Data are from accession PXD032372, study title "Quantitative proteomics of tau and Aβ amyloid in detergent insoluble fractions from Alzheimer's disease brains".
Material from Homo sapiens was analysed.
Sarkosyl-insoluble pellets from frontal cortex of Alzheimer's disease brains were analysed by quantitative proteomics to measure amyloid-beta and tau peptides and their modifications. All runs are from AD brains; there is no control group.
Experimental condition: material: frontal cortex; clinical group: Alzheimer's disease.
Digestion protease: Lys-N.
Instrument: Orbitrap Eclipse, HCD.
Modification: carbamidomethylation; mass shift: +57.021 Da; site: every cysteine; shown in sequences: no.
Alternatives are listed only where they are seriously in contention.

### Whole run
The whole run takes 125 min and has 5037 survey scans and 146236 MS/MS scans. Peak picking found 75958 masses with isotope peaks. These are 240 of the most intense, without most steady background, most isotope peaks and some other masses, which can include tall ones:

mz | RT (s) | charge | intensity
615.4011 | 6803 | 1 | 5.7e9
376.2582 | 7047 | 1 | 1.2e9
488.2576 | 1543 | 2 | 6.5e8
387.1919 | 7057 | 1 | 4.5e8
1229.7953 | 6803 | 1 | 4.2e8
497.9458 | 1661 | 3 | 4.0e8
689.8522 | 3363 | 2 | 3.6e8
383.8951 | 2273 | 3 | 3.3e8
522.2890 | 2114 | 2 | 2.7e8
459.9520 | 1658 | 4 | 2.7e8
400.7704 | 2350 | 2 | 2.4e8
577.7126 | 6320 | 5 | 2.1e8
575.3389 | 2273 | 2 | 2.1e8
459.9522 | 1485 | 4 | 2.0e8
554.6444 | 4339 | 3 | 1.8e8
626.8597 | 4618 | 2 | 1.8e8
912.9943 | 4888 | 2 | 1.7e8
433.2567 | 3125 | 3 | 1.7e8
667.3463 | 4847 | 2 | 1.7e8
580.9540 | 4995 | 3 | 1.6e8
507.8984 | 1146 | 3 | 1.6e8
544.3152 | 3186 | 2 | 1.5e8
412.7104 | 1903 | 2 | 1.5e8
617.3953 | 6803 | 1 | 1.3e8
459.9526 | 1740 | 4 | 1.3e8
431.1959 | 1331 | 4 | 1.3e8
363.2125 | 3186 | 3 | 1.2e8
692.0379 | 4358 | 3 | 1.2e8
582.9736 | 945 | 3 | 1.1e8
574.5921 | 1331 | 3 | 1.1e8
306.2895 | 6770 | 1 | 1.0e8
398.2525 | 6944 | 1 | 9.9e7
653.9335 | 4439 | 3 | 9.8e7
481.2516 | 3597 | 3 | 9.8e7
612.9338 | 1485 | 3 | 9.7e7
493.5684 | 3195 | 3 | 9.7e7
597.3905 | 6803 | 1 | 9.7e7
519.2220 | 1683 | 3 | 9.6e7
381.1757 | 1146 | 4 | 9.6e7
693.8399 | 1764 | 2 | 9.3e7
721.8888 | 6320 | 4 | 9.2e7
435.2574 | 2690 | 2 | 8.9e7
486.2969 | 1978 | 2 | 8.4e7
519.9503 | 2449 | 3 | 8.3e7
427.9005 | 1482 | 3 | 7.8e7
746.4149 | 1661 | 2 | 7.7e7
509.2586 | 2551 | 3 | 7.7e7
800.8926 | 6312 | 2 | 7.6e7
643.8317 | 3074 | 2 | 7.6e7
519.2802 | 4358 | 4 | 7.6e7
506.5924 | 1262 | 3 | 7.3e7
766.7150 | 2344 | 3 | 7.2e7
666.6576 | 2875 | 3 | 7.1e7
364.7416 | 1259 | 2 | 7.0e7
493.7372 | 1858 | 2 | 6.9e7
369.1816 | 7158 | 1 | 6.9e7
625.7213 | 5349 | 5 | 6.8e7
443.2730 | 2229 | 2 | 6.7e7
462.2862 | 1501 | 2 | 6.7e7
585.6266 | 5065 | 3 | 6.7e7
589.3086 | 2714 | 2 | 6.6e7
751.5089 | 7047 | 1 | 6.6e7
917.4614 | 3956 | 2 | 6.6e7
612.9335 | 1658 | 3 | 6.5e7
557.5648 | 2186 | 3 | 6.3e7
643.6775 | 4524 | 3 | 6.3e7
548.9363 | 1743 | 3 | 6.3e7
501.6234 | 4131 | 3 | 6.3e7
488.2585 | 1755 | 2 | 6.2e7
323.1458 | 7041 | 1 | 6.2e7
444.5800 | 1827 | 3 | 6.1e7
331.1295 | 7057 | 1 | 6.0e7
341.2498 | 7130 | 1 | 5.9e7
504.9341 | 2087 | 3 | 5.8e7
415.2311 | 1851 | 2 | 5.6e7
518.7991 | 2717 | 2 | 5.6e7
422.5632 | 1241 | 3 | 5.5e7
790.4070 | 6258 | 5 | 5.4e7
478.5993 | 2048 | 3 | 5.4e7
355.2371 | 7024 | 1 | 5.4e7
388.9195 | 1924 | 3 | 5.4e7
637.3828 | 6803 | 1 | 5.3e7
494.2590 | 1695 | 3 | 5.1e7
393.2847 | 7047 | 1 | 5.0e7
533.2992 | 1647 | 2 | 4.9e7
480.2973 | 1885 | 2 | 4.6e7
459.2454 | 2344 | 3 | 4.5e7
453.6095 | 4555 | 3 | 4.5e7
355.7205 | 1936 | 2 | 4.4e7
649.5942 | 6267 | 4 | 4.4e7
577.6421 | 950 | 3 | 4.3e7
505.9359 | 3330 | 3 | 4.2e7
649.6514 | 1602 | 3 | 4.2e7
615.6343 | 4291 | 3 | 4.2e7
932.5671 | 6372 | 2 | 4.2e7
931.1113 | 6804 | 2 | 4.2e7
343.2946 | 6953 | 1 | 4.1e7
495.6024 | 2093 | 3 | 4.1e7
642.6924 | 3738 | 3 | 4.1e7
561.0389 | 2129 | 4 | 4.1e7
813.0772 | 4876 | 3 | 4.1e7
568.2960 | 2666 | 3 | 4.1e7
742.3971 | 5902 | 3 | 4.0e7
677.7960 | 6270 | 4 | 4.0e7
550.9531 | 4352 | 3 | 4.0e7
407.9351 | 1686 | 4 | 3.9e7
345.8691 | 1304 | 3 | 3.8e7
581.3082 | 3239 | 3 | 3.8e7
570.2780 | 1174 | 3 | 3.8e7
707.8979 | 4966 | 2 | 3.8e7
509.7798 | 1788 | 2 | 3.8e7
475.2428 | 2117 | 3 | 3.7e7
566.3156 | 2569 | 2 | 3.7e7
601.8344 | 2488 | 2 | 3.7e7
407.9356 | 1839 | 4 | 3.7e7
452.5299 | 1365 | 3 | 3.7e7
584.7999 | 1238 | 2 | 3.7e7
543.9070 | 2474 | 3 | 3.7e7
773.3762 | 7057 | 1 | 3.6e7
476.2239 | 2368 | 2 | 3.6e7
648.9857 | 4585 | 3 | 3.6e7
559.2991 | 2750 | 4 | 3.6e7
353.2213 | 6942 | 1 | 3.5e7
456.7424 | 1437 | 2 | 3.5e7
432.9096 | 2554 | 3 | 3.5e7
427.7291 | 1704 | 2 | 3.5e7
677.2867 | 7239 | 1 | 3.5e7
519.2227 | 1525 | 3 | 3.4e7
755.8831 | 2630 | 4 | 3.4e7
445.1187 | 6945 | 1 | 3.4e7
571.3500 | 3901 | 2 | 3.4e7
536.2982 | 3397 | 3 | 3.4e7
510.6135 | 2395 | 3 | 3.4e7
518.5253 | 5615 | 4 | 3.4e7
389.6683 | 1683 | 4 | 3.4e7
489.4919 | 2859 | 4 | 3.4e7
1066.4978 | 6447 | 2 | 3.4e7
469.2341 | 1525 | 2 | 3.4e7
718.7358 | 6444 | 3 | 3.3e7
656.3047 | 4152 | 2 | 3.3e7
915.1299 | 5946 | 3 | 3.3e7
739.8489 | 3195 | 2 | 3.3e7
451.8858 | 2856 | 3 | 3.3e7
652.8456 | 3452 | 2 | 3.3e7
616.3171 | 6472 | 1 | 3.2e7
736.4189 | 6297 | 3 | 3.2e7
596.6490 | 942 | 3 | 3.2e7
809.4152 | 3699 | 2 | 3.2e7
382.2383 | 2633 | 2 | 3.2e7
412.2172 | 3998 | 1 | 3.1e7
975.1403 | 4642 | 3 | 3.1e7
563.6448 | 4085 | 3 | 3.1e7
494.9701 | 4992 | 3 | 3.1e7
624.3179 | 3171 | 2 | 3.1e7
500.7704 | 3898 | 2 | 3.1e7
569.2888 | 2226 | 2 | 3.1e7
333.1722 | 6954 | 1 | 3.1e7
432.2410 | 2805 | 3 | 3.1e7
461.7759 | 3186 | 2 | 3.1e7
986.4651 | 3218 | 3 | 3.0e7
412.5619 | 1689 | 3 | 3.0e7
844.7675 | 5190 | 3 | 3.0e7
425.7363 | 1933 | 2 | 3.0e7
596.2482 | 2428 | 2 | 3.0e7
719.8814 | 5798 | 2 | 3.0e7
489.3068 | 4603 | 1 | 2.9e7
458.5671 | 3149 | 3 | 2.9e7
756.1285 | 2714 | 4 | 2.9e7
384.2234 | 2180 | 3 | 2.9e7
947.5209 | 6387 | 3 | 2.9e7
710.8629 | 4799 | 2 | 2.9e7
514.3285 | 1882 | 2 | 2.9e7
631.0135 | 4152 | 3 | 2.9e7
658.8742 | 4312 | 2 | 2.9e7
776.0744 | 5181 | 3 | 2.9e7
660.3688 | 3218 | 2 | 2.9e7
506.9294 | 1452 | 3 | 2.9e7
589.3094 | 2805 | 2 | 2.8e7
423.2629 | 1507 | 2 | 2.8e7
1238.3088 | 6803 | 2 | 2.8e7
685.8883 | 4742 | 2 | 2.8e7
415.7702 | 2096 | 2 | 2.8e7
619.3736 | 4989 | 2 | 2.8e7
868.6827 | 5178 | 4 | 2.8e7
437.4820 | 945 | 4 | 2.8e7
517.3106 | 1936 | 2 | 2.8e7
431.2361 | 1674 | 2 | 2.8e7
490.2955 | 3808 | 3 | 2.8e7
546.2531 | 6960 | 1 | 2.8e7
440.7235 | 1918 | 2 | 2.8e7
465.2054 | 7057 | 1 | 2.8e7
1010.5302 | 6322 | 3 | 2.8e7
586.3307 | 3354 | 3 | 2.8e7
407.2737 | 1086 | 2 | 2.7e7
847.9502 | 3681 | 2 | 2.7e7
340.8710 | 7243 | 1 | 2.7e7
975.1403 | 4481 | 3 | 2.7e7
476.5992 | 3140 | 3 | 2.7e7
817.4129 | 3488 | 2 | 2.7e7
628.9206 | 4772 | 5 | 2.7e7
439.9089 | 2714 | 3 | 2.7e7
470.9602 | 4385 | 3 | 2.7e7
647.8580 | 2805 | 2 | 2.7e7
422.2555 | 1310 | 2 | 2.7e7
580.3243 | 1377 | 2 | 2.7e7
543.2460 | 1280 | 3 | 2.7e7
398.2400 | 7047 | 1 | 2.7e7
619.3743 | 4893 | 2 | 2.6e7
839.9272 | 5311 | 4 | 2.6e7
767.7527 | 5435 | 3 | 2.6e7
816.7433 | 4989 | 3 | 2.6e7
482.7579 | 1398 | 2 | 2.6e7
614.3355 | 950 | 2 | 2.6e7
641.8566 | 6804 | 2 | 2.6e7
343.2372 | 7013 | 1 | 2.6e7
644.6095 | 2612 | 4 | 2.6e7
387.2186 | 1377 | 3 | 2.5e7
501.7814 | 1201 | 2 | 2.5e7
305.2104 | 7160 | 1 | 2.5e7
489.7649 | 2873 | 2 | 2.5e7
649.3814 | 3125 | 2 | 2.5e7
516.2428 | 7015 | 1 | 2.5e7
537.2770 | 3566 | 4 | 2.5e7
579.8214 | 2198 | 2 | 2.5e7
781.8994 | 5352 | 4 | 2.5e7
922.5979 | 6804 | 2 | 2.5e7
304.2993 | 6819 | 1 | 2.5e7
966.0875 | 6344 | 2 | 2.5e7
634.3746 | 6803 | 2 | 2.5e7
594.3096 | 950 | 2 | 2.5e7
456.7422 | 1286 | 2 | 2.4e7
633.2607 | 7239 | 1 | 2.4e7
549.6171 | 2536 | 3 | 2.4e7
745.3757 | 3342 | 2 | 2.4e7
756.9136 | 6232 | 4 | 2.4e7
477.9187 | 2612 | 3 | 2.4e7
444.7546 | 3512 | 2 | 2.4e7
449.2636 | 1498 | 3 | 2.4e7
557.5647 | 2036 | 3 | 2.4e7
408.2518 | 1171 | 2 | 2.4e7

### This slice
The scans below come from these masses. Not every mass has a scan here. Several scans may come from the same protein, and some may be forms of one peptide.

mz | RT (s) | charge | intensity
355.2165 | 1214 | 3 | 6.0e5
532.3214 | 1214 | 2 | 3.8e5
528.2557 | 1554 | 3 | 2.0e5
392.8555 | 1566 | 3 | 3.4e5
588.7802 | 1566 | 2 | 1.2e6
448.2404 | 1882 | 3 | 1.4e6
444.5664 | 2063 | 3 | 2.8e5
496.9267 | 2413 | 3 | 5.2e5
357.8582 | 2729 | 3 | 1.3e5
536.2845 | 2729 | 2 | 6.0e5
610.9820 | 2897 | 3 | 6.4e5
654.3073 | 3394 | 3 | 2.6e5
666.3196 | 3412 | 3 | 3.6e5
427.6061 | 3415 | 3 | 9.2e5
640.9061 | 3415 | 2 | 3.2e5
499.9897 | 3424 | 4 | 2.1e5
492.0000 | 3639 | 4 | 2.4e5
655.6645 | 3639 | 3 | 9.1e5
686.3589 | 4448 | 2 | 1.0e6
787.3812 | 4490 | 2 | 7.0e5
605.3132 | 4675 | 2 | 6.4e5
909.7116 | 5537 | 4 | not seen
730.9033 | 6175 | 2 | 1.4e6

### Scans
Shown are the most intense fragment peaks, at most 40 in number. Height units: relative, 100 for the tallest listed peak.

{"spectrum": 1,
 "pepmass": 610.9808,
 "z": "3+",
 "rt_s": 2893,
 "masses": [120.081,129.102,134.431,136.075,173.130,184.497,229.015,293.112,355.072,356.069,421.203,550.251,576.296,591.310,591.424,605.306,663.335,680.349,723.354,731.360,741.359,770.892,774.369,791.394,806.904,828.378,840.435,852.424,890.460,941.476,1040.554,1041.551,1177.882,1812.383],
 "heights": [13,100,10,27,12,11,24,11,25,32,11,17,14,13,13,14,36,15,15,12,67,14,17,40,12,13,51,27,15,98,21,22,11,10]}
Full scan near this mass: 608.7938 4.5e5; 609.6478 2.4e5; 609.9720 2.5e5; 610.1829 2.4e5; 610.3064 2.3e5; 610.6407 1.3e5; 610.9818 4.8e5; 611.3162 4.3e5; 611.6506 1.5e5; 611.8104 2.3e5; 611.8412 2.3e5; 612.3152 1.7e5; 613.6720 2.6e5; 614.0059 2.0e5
Fragment assignments: y7 = 741.359 | y8 = 840.435 | y9 = 941.476 | y10 = 1040.554 | b3 = 421.203 | b4 = 550.251 | b5 = 663.335 | b6 = 791.394 | b7 = 890.460 | b14²⁺ = 806.904 | y7-H2O = 723.354 | y11-NH3²⁺ = 576.296 | b6-NH3 = 774.369 | prec-NH3³⁺ = 605.306 | int(YE) = 293.112 | imm Y = 136.075 | y10 13C = 1041.551
Plausible peptides:
* KYEELQVTVGRHGDSL [99%]

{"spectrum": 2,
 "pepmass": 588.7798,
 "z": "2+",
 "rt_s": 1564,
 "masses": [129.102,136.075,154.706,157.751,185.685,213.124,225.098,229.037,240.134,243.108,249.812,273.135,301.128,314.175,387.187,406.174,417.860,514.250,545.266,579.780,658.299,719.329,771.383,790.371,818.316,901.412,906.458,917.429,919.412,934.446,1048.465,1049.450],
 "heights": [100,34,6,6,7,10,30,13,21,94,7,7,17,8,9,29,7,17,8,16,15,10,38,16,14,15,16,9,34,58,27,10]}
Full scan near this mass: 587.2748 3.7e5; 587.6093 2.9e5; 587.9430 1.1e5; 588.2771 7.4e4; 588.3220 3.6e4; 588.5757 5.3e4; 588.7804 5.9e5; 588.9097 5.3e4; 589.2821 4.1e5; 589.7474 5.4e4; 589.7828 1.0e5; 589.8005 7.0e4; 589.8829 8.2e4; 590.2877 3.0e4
Fragment assignments: y2 = 243.108 | y3 = 406.174 | y6 = 719.329 | y7 = 790.371 | y8 = 919.412 | y9 = 1048.465 | b3 = 387.187 | b6 = 658.299 | b7 = 771.383 | b8 = 934.446 | y2-H2O = 225.098 | y8-H2O = 901.412 | b2-H2O = 240.134 | b8-NH3 = 917.429 | a8 = 906.458 | prec-H2O²⁺ = 579.780 | int(YH-CO) = 273.135 | int(YH) = 301.128 | imm Y = 136.075
Plausible peptides:
* KEEAEALYHS [99%]

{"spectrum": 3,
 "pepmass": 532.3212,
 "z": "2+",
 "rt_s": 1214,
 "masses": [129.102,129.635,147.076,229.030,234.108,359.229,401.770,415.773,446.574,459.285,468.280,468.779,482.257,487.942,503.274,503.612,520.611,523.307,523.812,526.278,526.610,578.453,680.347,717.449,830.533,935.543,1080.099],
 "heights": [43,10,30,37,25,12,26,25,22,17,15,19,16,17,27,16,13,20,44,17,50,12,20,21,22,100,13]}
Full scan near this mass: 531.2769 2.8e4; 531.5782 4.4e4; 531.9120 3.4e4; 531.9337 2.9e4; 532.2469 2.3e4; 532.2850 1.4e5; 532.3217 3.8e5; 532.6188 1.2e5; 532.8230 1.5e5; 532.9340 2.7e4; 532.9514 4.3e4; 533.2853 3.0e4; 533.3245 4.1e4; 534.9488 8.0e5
Fragment assignments: y1 = 147.076 | y2 = 234.108 | y8 = 935.543 | y8²⁺ = 468.280 | b6 = 717.449 | b6²⁺ = 359.229 | b7 = 830.533 | b7²⁺ = 415.773 | b8²⁺ = 459.285 | prec-H2O²⁺ = 523.307 | prec-NH3²⁺ = 523.812
Plausible peptides:
* KPVRVHLSQ [98%]

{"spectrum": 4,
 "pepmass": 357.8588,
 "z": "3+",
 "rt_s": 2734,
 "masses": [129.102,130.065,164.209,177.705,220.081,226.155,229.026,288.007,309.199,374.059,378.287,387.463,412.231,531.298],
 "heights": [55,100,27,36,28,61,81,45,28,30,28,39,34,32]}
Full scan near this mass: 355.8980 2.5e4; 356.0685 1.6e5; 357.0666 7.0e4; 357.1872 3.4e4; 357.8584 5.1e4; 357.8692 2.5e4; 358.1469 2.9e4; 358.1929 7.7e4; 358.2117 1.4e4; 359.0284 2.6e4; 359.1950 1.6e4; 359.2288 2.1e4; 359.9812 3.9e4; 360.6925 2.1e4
Fragment assignments: y4 = 531.298 | b2 = 226.155 | b3 = 412.231
Plausible peptides:
* KPWEPKWT [90%]

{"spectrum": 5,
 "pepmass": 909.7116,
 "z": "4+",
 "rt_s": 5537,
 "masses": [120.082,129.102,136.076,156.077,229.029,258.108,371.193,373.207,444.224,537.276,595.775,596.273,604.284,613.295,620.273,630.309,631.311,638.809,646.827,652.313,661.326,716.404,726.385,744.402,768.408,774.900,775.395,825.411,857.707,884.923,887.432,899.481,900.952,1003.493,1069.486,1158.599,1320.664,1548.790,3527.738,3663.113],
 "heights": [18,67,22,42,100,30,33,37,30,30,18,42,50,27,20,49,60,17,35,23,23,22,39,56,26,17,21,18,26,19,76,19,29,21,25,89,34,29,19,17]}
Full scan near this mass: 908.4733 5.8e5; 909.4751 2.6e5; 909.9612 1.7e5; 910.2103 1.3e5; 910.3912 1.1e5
Fragment assignments: y1 = 156.077 | y15 = 1548.790 | y15²⁺ = 774.900 | y22²⁺ = 1158.599 | b10²⁺ = 604.284 | b10-NH3²⁺ = 595.775 | b11-NH3²⁺ = 652.313 | imm F = 120.082 | imm Y = 136.076 | y15²⁺ 13C = 775.395
Plausible peptides:
* KEDSKLDYNNIPTVVFSHPPIGTVGLTEDEAIH [60%]
* anything else [40%]

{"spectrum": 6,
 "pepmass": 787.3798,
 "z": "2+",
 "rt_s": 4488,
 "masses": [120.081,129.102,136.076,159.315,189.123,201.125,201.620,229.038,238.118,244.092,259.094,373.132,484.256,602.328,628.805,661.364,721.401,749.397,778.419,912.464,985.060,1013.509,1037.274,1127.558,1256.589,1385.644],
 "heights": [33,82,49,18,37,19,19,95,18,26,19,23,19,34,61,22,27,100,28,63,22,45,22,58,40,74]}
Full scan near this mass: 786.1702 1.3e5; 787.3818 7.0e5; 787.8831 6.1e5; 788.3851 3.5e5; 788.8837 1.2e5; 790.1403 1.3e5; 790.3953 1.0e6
Fragment assignments: y2 = 189.123 | b5 = 602.328 | b6 = 749.397 | b7 = 912.464 | b8 = 1013.509 | b9 = 1127.558 | b10 = 1256.589 | b10²⁺ = 628.805 | b11 = 1385.644 | a6 = 721.401 | int(SL) = 201.125 | int(NE) = 244.092 | int(NEE) = 373.132 | imm F = 120.081 | imm Y = 136.076
Plausible peptides:
* KLCSLFYTNEEVA [99%]

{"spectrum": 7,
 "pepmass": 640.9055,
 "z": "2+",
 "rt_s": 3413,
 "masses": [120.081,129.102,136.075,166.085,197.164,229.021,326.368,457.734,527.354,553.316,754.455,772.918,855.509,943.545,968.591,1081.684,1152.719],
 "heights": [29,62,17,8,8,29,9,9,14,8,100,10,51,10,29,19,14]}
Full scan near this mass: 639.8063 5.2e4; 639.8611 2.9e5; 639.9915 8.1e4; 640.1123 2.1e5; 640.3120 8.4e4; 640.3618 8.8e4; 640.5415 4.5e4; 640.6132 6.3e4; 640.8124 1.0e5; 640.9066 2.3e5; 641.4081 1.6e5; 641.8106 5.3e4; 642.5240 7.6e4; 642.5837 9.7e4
Fragment assignments: y8 = 754.455 | y9 = 855.509 | y10 = 968.591 | y11 = 1081.684 | y12 = 1152.719 | b5 = 527.354
Plausible peptides:
* KALLTPVAIAAGR [90%]

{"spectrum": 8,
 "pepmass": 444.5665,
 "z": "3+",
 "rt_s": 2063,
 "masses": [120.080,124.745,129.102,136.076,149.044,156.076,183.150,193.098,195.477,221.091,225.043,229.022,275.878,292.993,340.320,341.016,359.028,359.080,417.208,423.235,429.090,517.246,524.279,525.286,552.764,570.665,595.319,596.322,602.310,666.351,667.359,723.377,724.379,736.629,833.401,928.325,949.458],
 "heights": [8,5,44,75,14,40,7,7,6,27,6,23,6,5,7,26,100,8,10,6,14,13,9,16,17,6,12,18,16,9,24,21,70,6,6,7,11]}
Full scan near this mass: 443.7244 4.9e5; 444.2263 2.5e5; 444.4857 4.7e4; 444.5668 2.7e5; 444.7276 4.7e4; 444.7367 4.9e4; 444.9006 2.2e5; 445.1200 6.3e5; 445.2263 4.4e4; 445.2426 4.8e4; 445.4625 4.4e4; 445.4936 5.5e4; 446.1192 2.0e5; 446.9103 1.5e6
Fragment assignments: y1 = 156.076 | y6 = 833.401 | y6²⁺ = 417.208 | y8²⁺ = 517.246 | y9²⁺ = 552.764 | y10²⁺ = 602.310 | b6-H2O = 667.359 | imm F = 120.080
Plausible peptides:
* KVAAEWRSTFH [99%]

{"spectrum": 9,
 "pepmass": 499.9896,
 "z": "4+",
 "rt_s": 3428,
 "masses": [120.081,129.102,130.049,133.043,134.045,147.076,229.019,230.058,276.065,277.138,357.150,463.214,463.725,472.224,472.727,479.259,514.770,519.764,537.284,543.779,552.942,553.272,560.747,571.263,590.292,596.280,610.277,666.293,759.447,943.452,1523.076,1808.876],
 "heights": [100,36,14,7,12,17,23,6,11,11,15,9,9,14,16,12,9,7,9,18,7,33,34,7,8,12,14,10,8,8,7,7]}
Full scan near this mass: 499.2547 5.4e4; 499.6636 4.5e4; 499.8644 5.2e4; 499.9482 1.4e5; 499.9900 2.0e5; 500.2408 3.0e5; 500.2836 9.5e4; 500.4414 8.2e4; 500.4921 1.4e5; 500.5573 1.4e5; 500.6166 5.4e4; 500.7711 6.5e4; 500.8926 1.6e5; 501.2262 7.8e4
Fragment assignments: y3 = 357.150 | y5 = 553.272 | y5²⁺ = 277.138 | y10²⁺ = 571.263 | b8 = 943.452 | b8²⁺ = 472.224 | b11²⁺ = 666.293 | b8-H2O²⁺ = 463.214 | b9-H2O²⁺ = 519.764 | imm C(cam) = 133.043 | b8²⁺ 13C = 472.727
Plausible peptides:
* KGYPHLCSICDLPVHSN [90%]

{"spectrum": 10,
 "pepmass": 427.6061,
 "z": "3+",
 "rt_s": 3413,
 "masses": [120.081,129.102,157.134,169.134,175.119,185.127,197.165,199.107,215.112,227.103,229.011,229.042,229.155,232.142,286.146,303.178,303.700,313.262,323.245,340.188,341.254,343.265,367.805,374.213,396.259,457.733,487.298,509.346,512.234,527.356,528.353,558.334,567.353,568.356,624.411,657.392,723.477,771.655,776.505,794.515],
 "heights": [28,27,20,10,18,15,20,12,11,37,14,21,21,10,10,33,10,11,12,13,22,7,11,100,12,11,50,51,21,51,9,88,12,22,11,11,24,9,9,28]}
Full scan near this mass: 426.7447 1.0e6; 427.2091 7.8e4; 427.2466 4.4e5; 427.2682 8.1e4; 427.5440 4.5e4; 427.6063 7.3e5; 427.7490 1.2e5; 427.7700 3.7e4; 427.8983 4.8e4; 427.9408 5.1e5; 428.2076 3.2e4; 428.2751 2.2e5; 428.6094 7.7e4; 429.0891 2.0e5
Fragment assignments: y1 = 175.119 | y2 = 232.142 | y3 = 303.178 | y4 = 374.213 | y5 = 487.298 | y6 = 558.334 | y7 = 657.392 | b5 = 527.356 | b6 = 624.411 | b7 = 723.477 | b8 = 794.515 | y2-NH3 = 215.112 | y3-NH3 = 286.146 | y12-NH3²⁺ = 568.356 | b5-H2O = 509.346 | b6-H2O²⁺ = 303.700 | b8-H2O = 776.505 | int(AL-CO) = 157.134 | int(AL) = 185.127 | int(TP) = 199.107
Plausible peptides:
* KALLTPVAIAAGR [99%]

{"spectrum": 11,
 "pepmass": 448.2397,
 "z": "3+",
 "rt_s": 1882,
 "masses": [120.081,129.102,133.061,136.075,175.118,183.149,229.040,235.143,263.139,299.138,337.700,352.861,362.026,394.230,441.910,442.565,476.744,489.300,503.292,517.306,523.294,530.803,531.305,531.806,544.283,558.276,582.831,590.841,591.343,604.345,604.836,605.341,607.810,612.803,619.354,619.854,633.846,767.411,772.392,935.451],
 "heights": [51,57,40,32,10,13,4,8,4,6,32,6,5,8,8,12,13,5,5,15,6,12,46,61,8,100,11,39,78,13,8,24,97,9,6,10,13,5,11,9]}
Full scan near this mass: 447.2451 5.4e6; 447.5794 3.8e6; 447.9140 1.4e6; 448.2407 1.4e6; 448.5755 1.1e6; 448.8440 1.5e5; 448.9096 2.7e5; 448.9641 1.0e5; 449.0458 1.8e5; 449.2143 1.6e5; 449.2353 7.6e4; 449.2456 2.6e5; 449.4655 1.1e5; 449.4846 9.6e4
Fragment assignments: y1 = 175.118 | y5²⁺ = 337.700 | y7²⁺ = 476.744 | y8²⁺ = 558.276 | y9²⁺ = 607.810 | y4-NH3 = 544.283 | y6-NH3 = 772.392 | y7-NH3 = 935.451 | prec-NH3³⁺ = 442.565 | imm Y = 136.075
Plausible peptides:
* KVYYDLTRER [99%]

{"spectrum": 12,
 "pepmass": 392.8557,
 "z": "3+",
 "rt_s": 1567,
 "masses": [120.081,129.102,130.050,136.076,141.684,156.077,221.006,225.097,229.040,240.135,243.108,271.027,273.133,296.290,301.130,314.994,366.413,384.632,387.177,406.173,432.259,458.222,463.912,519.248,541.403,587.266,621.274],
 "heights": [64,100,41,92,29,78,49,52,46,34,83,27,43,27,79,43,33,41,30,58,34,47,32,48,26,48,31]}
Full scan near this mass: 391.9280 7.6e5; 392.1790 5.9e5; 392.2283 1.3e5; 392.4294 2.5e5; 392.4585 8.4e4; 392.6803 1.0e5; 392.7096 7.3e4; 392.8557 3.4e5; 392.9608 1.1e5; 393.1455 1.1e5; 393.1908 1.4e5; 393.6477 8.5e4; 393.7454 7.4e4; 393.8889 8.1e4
Fragment assignments: y2 = 243.108 | y3 = 406.173 | y4 = 519.248 | b4 = 458.222 | b5 = 587.266 | y2-H2O = 225.097 | b2-H2O = 240.135 | prec-NH3³⁺ = 387.177 | imm Y = 136.076
Plausible peptides:
* KEEAEALYHS [99%]

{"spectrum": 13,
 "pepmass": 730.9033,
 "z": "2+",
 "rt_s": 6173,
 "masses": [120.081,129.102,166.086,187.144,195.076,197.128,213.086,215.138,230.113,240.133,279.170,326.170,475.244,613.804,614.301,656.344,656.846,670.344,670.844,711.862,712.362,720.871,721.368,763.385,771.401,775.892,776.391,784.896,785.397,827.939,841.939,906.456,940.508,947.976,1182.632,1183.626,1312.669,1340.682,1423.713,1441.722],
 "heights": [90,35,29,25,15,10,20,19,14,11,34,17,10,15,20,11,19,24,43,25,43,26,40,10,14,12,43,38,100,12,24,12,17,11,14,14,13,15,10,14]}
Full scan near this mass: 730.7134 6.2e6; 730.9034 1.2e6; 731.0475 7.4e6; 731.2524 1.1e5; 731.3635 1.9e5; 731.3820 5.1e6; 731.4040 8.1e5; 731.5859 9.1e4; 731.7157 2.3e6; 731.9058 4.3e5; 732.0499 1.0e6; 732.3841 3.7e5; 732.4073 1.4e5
Fragment assignments: y2 = 279.170 | b8 = 940.508 | b10 = 1182.632 | b3-NH3 = 326.170 | b11-NH3 = 1312.669 | b11-H2O²⁺ = 656.344 | b11-NH3²⁺ = 656.846 | imm F = 120.081 | b10 13C = 1183.626
Plausible peptides:
* KVDLLNQEIEFL [60%]
* anything else [40%]

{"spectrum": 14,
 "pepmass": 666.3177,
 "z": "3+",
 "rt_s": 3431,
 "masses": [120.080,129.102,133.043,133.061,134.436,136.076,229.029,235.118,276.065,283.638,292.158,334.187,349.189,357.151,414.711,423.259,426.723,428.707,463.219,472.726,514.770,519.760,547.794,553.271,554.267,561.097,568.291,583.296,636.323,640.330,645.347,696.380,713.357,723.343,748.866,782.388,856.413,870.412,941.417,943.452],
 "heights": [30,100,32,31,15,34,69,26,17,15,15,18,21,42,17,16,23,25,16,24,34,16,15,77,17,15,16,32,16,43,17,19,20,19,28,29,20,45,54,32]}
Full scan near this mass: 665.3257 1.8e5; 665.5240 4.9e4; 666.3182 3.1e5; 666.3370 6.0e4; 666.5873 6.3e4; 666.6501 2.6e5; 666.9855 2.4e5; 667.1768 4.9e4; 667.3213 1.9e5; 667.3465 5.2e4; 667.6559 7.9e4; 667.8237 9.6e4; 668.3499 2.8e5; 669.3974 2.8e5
The same neutral mass as scan 9, in a different charge state and at about the same time. Shared peaks include scan 9's b8, y3 and y5.
Fragment assignments: y1 = 133.061 | y3 = 357.151 | y5 = 553.271 | y8 = 941.417 | b3 = 349.189 | b5 = 583.296 | b5²⁺ = 292.158 | b6 = 696.380 | b7 = 856.413 | b7²⁺ = 428.707 | b8 = 943.452 | b5-NH3²⁺ = 283.638 | b8-H2O²⁺ = 463.219 | b9-H2O²⁺ = 519.760 | int(PVH) = 334.187 | imm C(cam) = 133.043 | imm Y = 136.076
Plausible peptides:
* KGYPHLCSICDLPVHSN [99%]

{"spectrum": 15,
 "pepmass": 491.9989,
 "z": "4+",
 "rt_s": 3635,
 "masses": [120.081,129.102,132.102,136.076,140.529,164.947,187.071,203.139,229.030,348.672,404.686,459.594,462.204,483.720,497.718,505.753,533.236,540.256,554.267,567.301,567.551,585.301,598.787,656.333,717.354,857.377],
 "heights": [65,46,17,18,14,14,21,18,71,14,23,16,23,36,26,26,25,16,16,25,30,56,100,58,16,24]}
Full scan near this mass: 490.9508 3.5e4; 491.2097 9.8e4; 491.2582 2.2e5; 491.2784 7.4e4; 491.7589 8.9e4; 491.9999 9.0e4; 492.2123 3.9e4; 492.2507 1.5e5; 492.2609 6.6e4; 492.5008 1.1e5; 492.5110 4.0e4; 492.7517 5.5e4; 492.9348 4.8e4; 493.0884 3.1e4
Fragment assignments: y1 = 132.102 | y2 = 203.139 | y9²⁺ = 505.753 | y11²⁺ = 598.787 | b5 = 585.301 | b6 = 656.333 | y10-H2O²⁺ = 554.267
Plausible peptides:
* KNVQDAIADAEQRGEHAL [90%]

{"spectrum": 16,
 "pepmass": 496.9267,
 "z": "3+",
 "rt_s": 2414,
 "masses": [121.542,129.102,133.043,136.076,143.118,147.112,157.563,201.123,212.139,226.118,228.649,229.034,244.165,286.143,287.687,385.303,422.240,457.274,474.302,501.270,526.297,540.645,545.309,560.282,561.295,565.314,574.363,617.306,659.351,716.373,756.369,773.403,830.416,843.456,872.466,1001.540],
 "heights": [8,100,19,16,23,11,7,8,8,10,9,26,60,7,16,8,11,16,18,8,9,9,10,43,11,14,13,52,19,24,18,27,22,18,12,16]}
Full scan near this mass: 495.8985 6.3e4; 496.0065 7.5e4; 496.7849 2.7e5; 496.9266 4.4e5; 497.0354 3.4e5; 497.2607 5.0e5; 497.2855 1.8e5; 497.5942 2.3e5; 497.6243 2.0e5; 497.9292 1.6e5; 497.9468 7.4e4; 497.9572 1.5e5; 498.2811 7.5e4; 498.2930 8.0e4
Fragment assignments: y1 = 147.112 | y2 = 244.165 | y5 = 560.282 | y6 = 659.351 | y7 = 773.403 | y8 = 872.466 | b5 = 457.274 | b6 = 617.306 | b7 = 716.373 | b8 = 830.416 | y1-H2O = 129.102 | y7-NH3 = 756.369 | imm C(cam) = 133.043
Plausible peptides:
* KLGGTCVNVGCVPK [99%]

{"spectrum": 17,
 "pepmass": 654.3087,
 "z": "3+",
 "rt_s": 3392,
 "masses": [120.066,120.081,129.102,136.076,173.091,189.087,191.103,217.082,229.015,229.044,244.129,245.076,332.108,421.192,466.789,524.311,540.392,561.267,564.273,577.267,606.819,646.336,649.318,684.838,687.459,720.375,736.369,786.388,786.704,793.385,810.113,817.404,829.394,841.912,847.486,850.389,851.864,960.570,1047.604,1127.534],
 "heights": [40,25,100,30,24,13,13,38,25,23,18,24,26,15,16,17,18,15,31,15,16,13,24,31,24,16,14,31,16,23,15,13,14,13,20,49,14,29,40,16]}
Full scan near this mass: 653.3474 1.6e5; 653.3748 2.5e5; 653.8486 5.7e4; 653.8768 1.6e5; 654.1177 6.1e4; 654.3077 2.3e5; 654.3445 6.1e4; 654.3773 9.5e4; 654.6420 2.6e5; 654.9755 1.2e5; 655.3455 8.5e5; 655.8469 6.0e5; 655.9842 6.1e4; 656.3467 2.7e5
Fragment assignments: y1 = 120.066 | y2 = 191.103 | b8 = 1127.534 | b8²⁺ = 564.273 | b10²⁺ = 649.318 | b11²⁺ = 684.838 | b14²⁺ = 850.389 | y2-H2O = 173.091 | y3-H2O = 244.129 | int(TDD) = 332.108 | imm Y = 136.076
Plausible peptides:
* KENRLCYYIGATDDAAT [90%]

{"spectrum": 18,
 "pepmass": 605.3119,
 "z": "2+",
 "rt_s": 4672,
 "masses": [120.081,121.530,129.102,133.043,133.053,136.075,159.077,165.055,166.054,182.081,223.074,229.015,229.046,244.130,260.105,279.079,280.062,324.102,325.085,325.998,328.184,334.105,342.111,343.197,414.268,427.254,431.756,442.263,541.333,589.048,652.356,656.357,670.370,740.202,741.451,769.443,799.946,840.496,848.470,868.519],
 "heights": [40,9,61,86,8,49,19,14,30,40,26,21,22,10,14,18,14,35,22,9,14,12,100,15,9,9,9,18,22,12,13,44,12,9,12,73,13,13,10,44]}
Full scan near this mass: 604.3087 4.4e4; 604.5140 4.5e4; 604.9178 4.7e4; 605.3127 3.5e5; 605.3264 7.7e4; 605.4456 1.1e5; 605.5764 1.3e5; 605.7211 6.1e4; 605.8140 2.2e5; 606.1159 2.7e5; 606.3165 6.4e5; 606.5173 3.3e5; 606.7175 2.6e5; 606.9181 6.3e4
Fragment assignments: y1 = 182.081 | y2 = 342.111 | b2 = 244.130 | b3 = 343.197 | b4 = 442.263 | b5 = 541.333 | b6 = 656.357 | b7 = 769.443 | b8 = 868.519 | y2-H2O = 324.102 | a4 = 414.268 | a7 = 741.451 | int(VC) = 260.105 | int(VDL) = 328.184 | int(VVDL) = 427.254 | imm C(cam) = 133.043 | imm Y = 136.075
Plausible peptides:
* KDVVVDLVCY [99%]

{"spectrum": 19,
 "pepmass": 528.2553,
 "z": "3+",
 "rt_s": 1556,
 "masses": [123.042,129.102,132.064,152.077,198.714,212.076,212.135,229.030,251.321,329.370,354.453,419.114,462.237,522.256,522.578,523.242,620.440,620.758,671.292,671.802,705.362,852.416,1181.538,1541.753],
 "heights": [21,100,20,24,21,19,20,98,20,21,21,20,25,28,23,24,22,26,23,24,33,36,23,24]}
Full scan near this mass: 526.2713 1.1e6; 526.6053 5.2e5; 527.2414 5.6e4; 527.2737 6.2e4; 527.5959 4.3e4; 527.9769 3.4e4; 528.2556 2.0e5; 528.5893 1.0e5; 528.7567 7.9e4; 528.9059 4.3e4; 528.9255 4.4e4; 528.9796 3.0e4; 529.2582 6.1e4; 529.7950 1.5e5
Fragment assignments: y6 = 705.362 | y7 = 852.416 | y8²⁺ = 462.237 | y10 = 1181.538 | y11²⁺ = 671.292 | prec-H2O³⁺ = 522.256 | prec-NH3³⁺ = 522.578
Plausible peptides:
* KICEEAFARSKDE [90%]

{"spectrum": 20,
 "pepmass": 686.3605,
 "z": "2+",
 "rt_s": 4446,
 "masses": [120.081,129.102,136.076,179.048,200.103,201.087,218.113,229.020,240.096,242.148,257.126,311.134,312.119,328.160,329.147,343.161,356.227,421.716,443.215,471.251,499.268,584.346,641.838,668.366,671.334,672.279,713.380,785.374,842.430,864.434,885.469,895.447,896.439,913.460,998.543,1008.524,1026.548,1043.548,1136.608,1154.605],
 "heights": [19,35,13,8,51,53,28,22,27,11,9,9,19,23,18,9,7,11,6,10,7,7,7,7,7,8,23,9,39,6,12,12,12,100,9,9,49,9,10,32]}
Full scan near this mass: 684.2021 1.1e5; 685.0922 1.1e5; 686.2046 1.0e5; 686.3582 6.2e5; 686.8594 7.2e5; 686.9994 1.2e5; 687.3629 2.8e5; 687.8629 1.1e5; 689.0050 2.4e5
Fragment assignments: y2 = 218.113 | b3 = 356.227 | b4 = 471.251 | b5 = 584.346 | b6 = 713.380 | b7 = 842.430 | b7²⁺ = 421.716 | b8 = 913.460 | b9 = 1026.548 | b10 = 1154.605 | b11²⁺ = 641.838 | y2-H2O = 200.103 | y2-NH3 = 201.087 | y3-H2O = 328.160 | y3-NH3 = 329.147 | b8-H2O = 895.447 | b8-NH3 = 896.439 | b9-H2O = 1008.524 | b10-H2O = 1136.608 | a8 = 885.469 | int(LQ) = 242.148 | int(QQ) = 257.126 | int(LND) = 343.161 | int(LEEA) = 443.215
Plausible peptides:
* KLNDLEEALQQA [99%]

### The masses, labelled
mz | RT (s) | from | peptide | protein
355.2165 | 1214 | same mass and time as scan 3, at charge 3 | KPVRVHLSQ | MATR3
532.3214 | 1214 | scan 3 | KPVRVHLSQ | MATR3
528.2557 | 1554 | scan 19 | KICEEAFARSKDE | OGDH
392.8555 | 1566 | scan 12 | KEEAEALYHS | KRT2 (or a close relative), a contaminant
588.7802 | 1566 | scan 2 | KEEAEALYHS | KRT2 (or a close relative), a contaminant
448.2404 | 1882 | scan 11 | KVYYDLTRER | OGDH
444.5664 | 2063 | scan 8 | KVAAEWRSTFH | OGDH
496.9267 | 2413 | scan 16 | KLGGTCVNVGCVPK | GSR
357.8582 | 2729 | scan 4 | KPWEPKWT | MT-ATP8
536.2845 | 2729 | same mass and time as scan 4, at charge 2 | KPWEPKWT | MT-ATP8
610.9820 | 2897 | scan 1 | KYEELQVTVGRHGDSL | KRT2 (or a close relative), a contaminant
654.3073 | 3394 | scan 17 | KENRLCYYIGATDDAAT | MANF
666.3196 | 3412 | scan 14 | KGYPHLCSICDLPVHSN | MATR3
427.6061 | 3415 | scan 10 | KALLTPVAIAAGR | GSR
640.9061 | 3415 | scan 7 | KALLTPVAIAAGR | GSR
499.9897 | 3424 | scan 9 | KGYPHLCSICDLPVHSN | MATR3
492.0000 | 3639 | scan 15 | KNVQDAIADAEQRGEHAL | KRT2 (or a close relative), a contaminant
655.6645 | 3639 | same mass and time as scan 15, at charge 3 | KNVQDAIADAEQRGEHAL | KRT2 (or a close relative), a contaminant
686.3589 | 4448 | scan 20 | KLNDLEEALQQA | KRT2 (or a close relative), a contaminant
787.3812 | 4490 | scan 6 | KLCSLFYTNEEVA | MATR3
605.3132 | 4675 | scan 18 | KDVVVDLVCY | OGDH (or a close relative)
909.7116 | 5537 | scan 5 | KEDSKLDYNNIPTVVFSHPPIGTVGLTEDEAIH (uncertain) | GSR, if the peptide is right
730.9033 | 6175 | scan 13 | KVDLLNQEIEFL (uncertain) | KRT2 (or a close relative), a contaminant, if the peptide is right

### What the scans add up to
- Scans 1, 2, 12, 15 and 20: 4 peptides of Keratin, type II cytoskeletal 2 epidermal (KRT2, P35908), a common contaminant. These scans cover residues 364-389, 418-435 and 441-452 of its 639 residues. Scan 13 may belong here too.
- Scans 3, 6, 9 and 14: 3 peptides of Matrin-3 (MATR3, P43243). These scans cover residues 287-303, 464-472 and 804-816 of its 847 residues.
- Scans 7, 10 and 16: 2 peptides of Glutathione reductase, mitochondrial (GSR, P00390). These scans cover residues 97-110 and 379-391 of its 522 residues. Scan 5 may belong here too.
- Scans 8, 11, 18 and 19: 4 peptides of 2-oxoglutarate dehydrogenase complex component E1 (OGDH, Q02218). These scans cover residues 488-508, 564-576 and 907-916 of its 1023 residues. 1 of the peptides could also come from a close relative.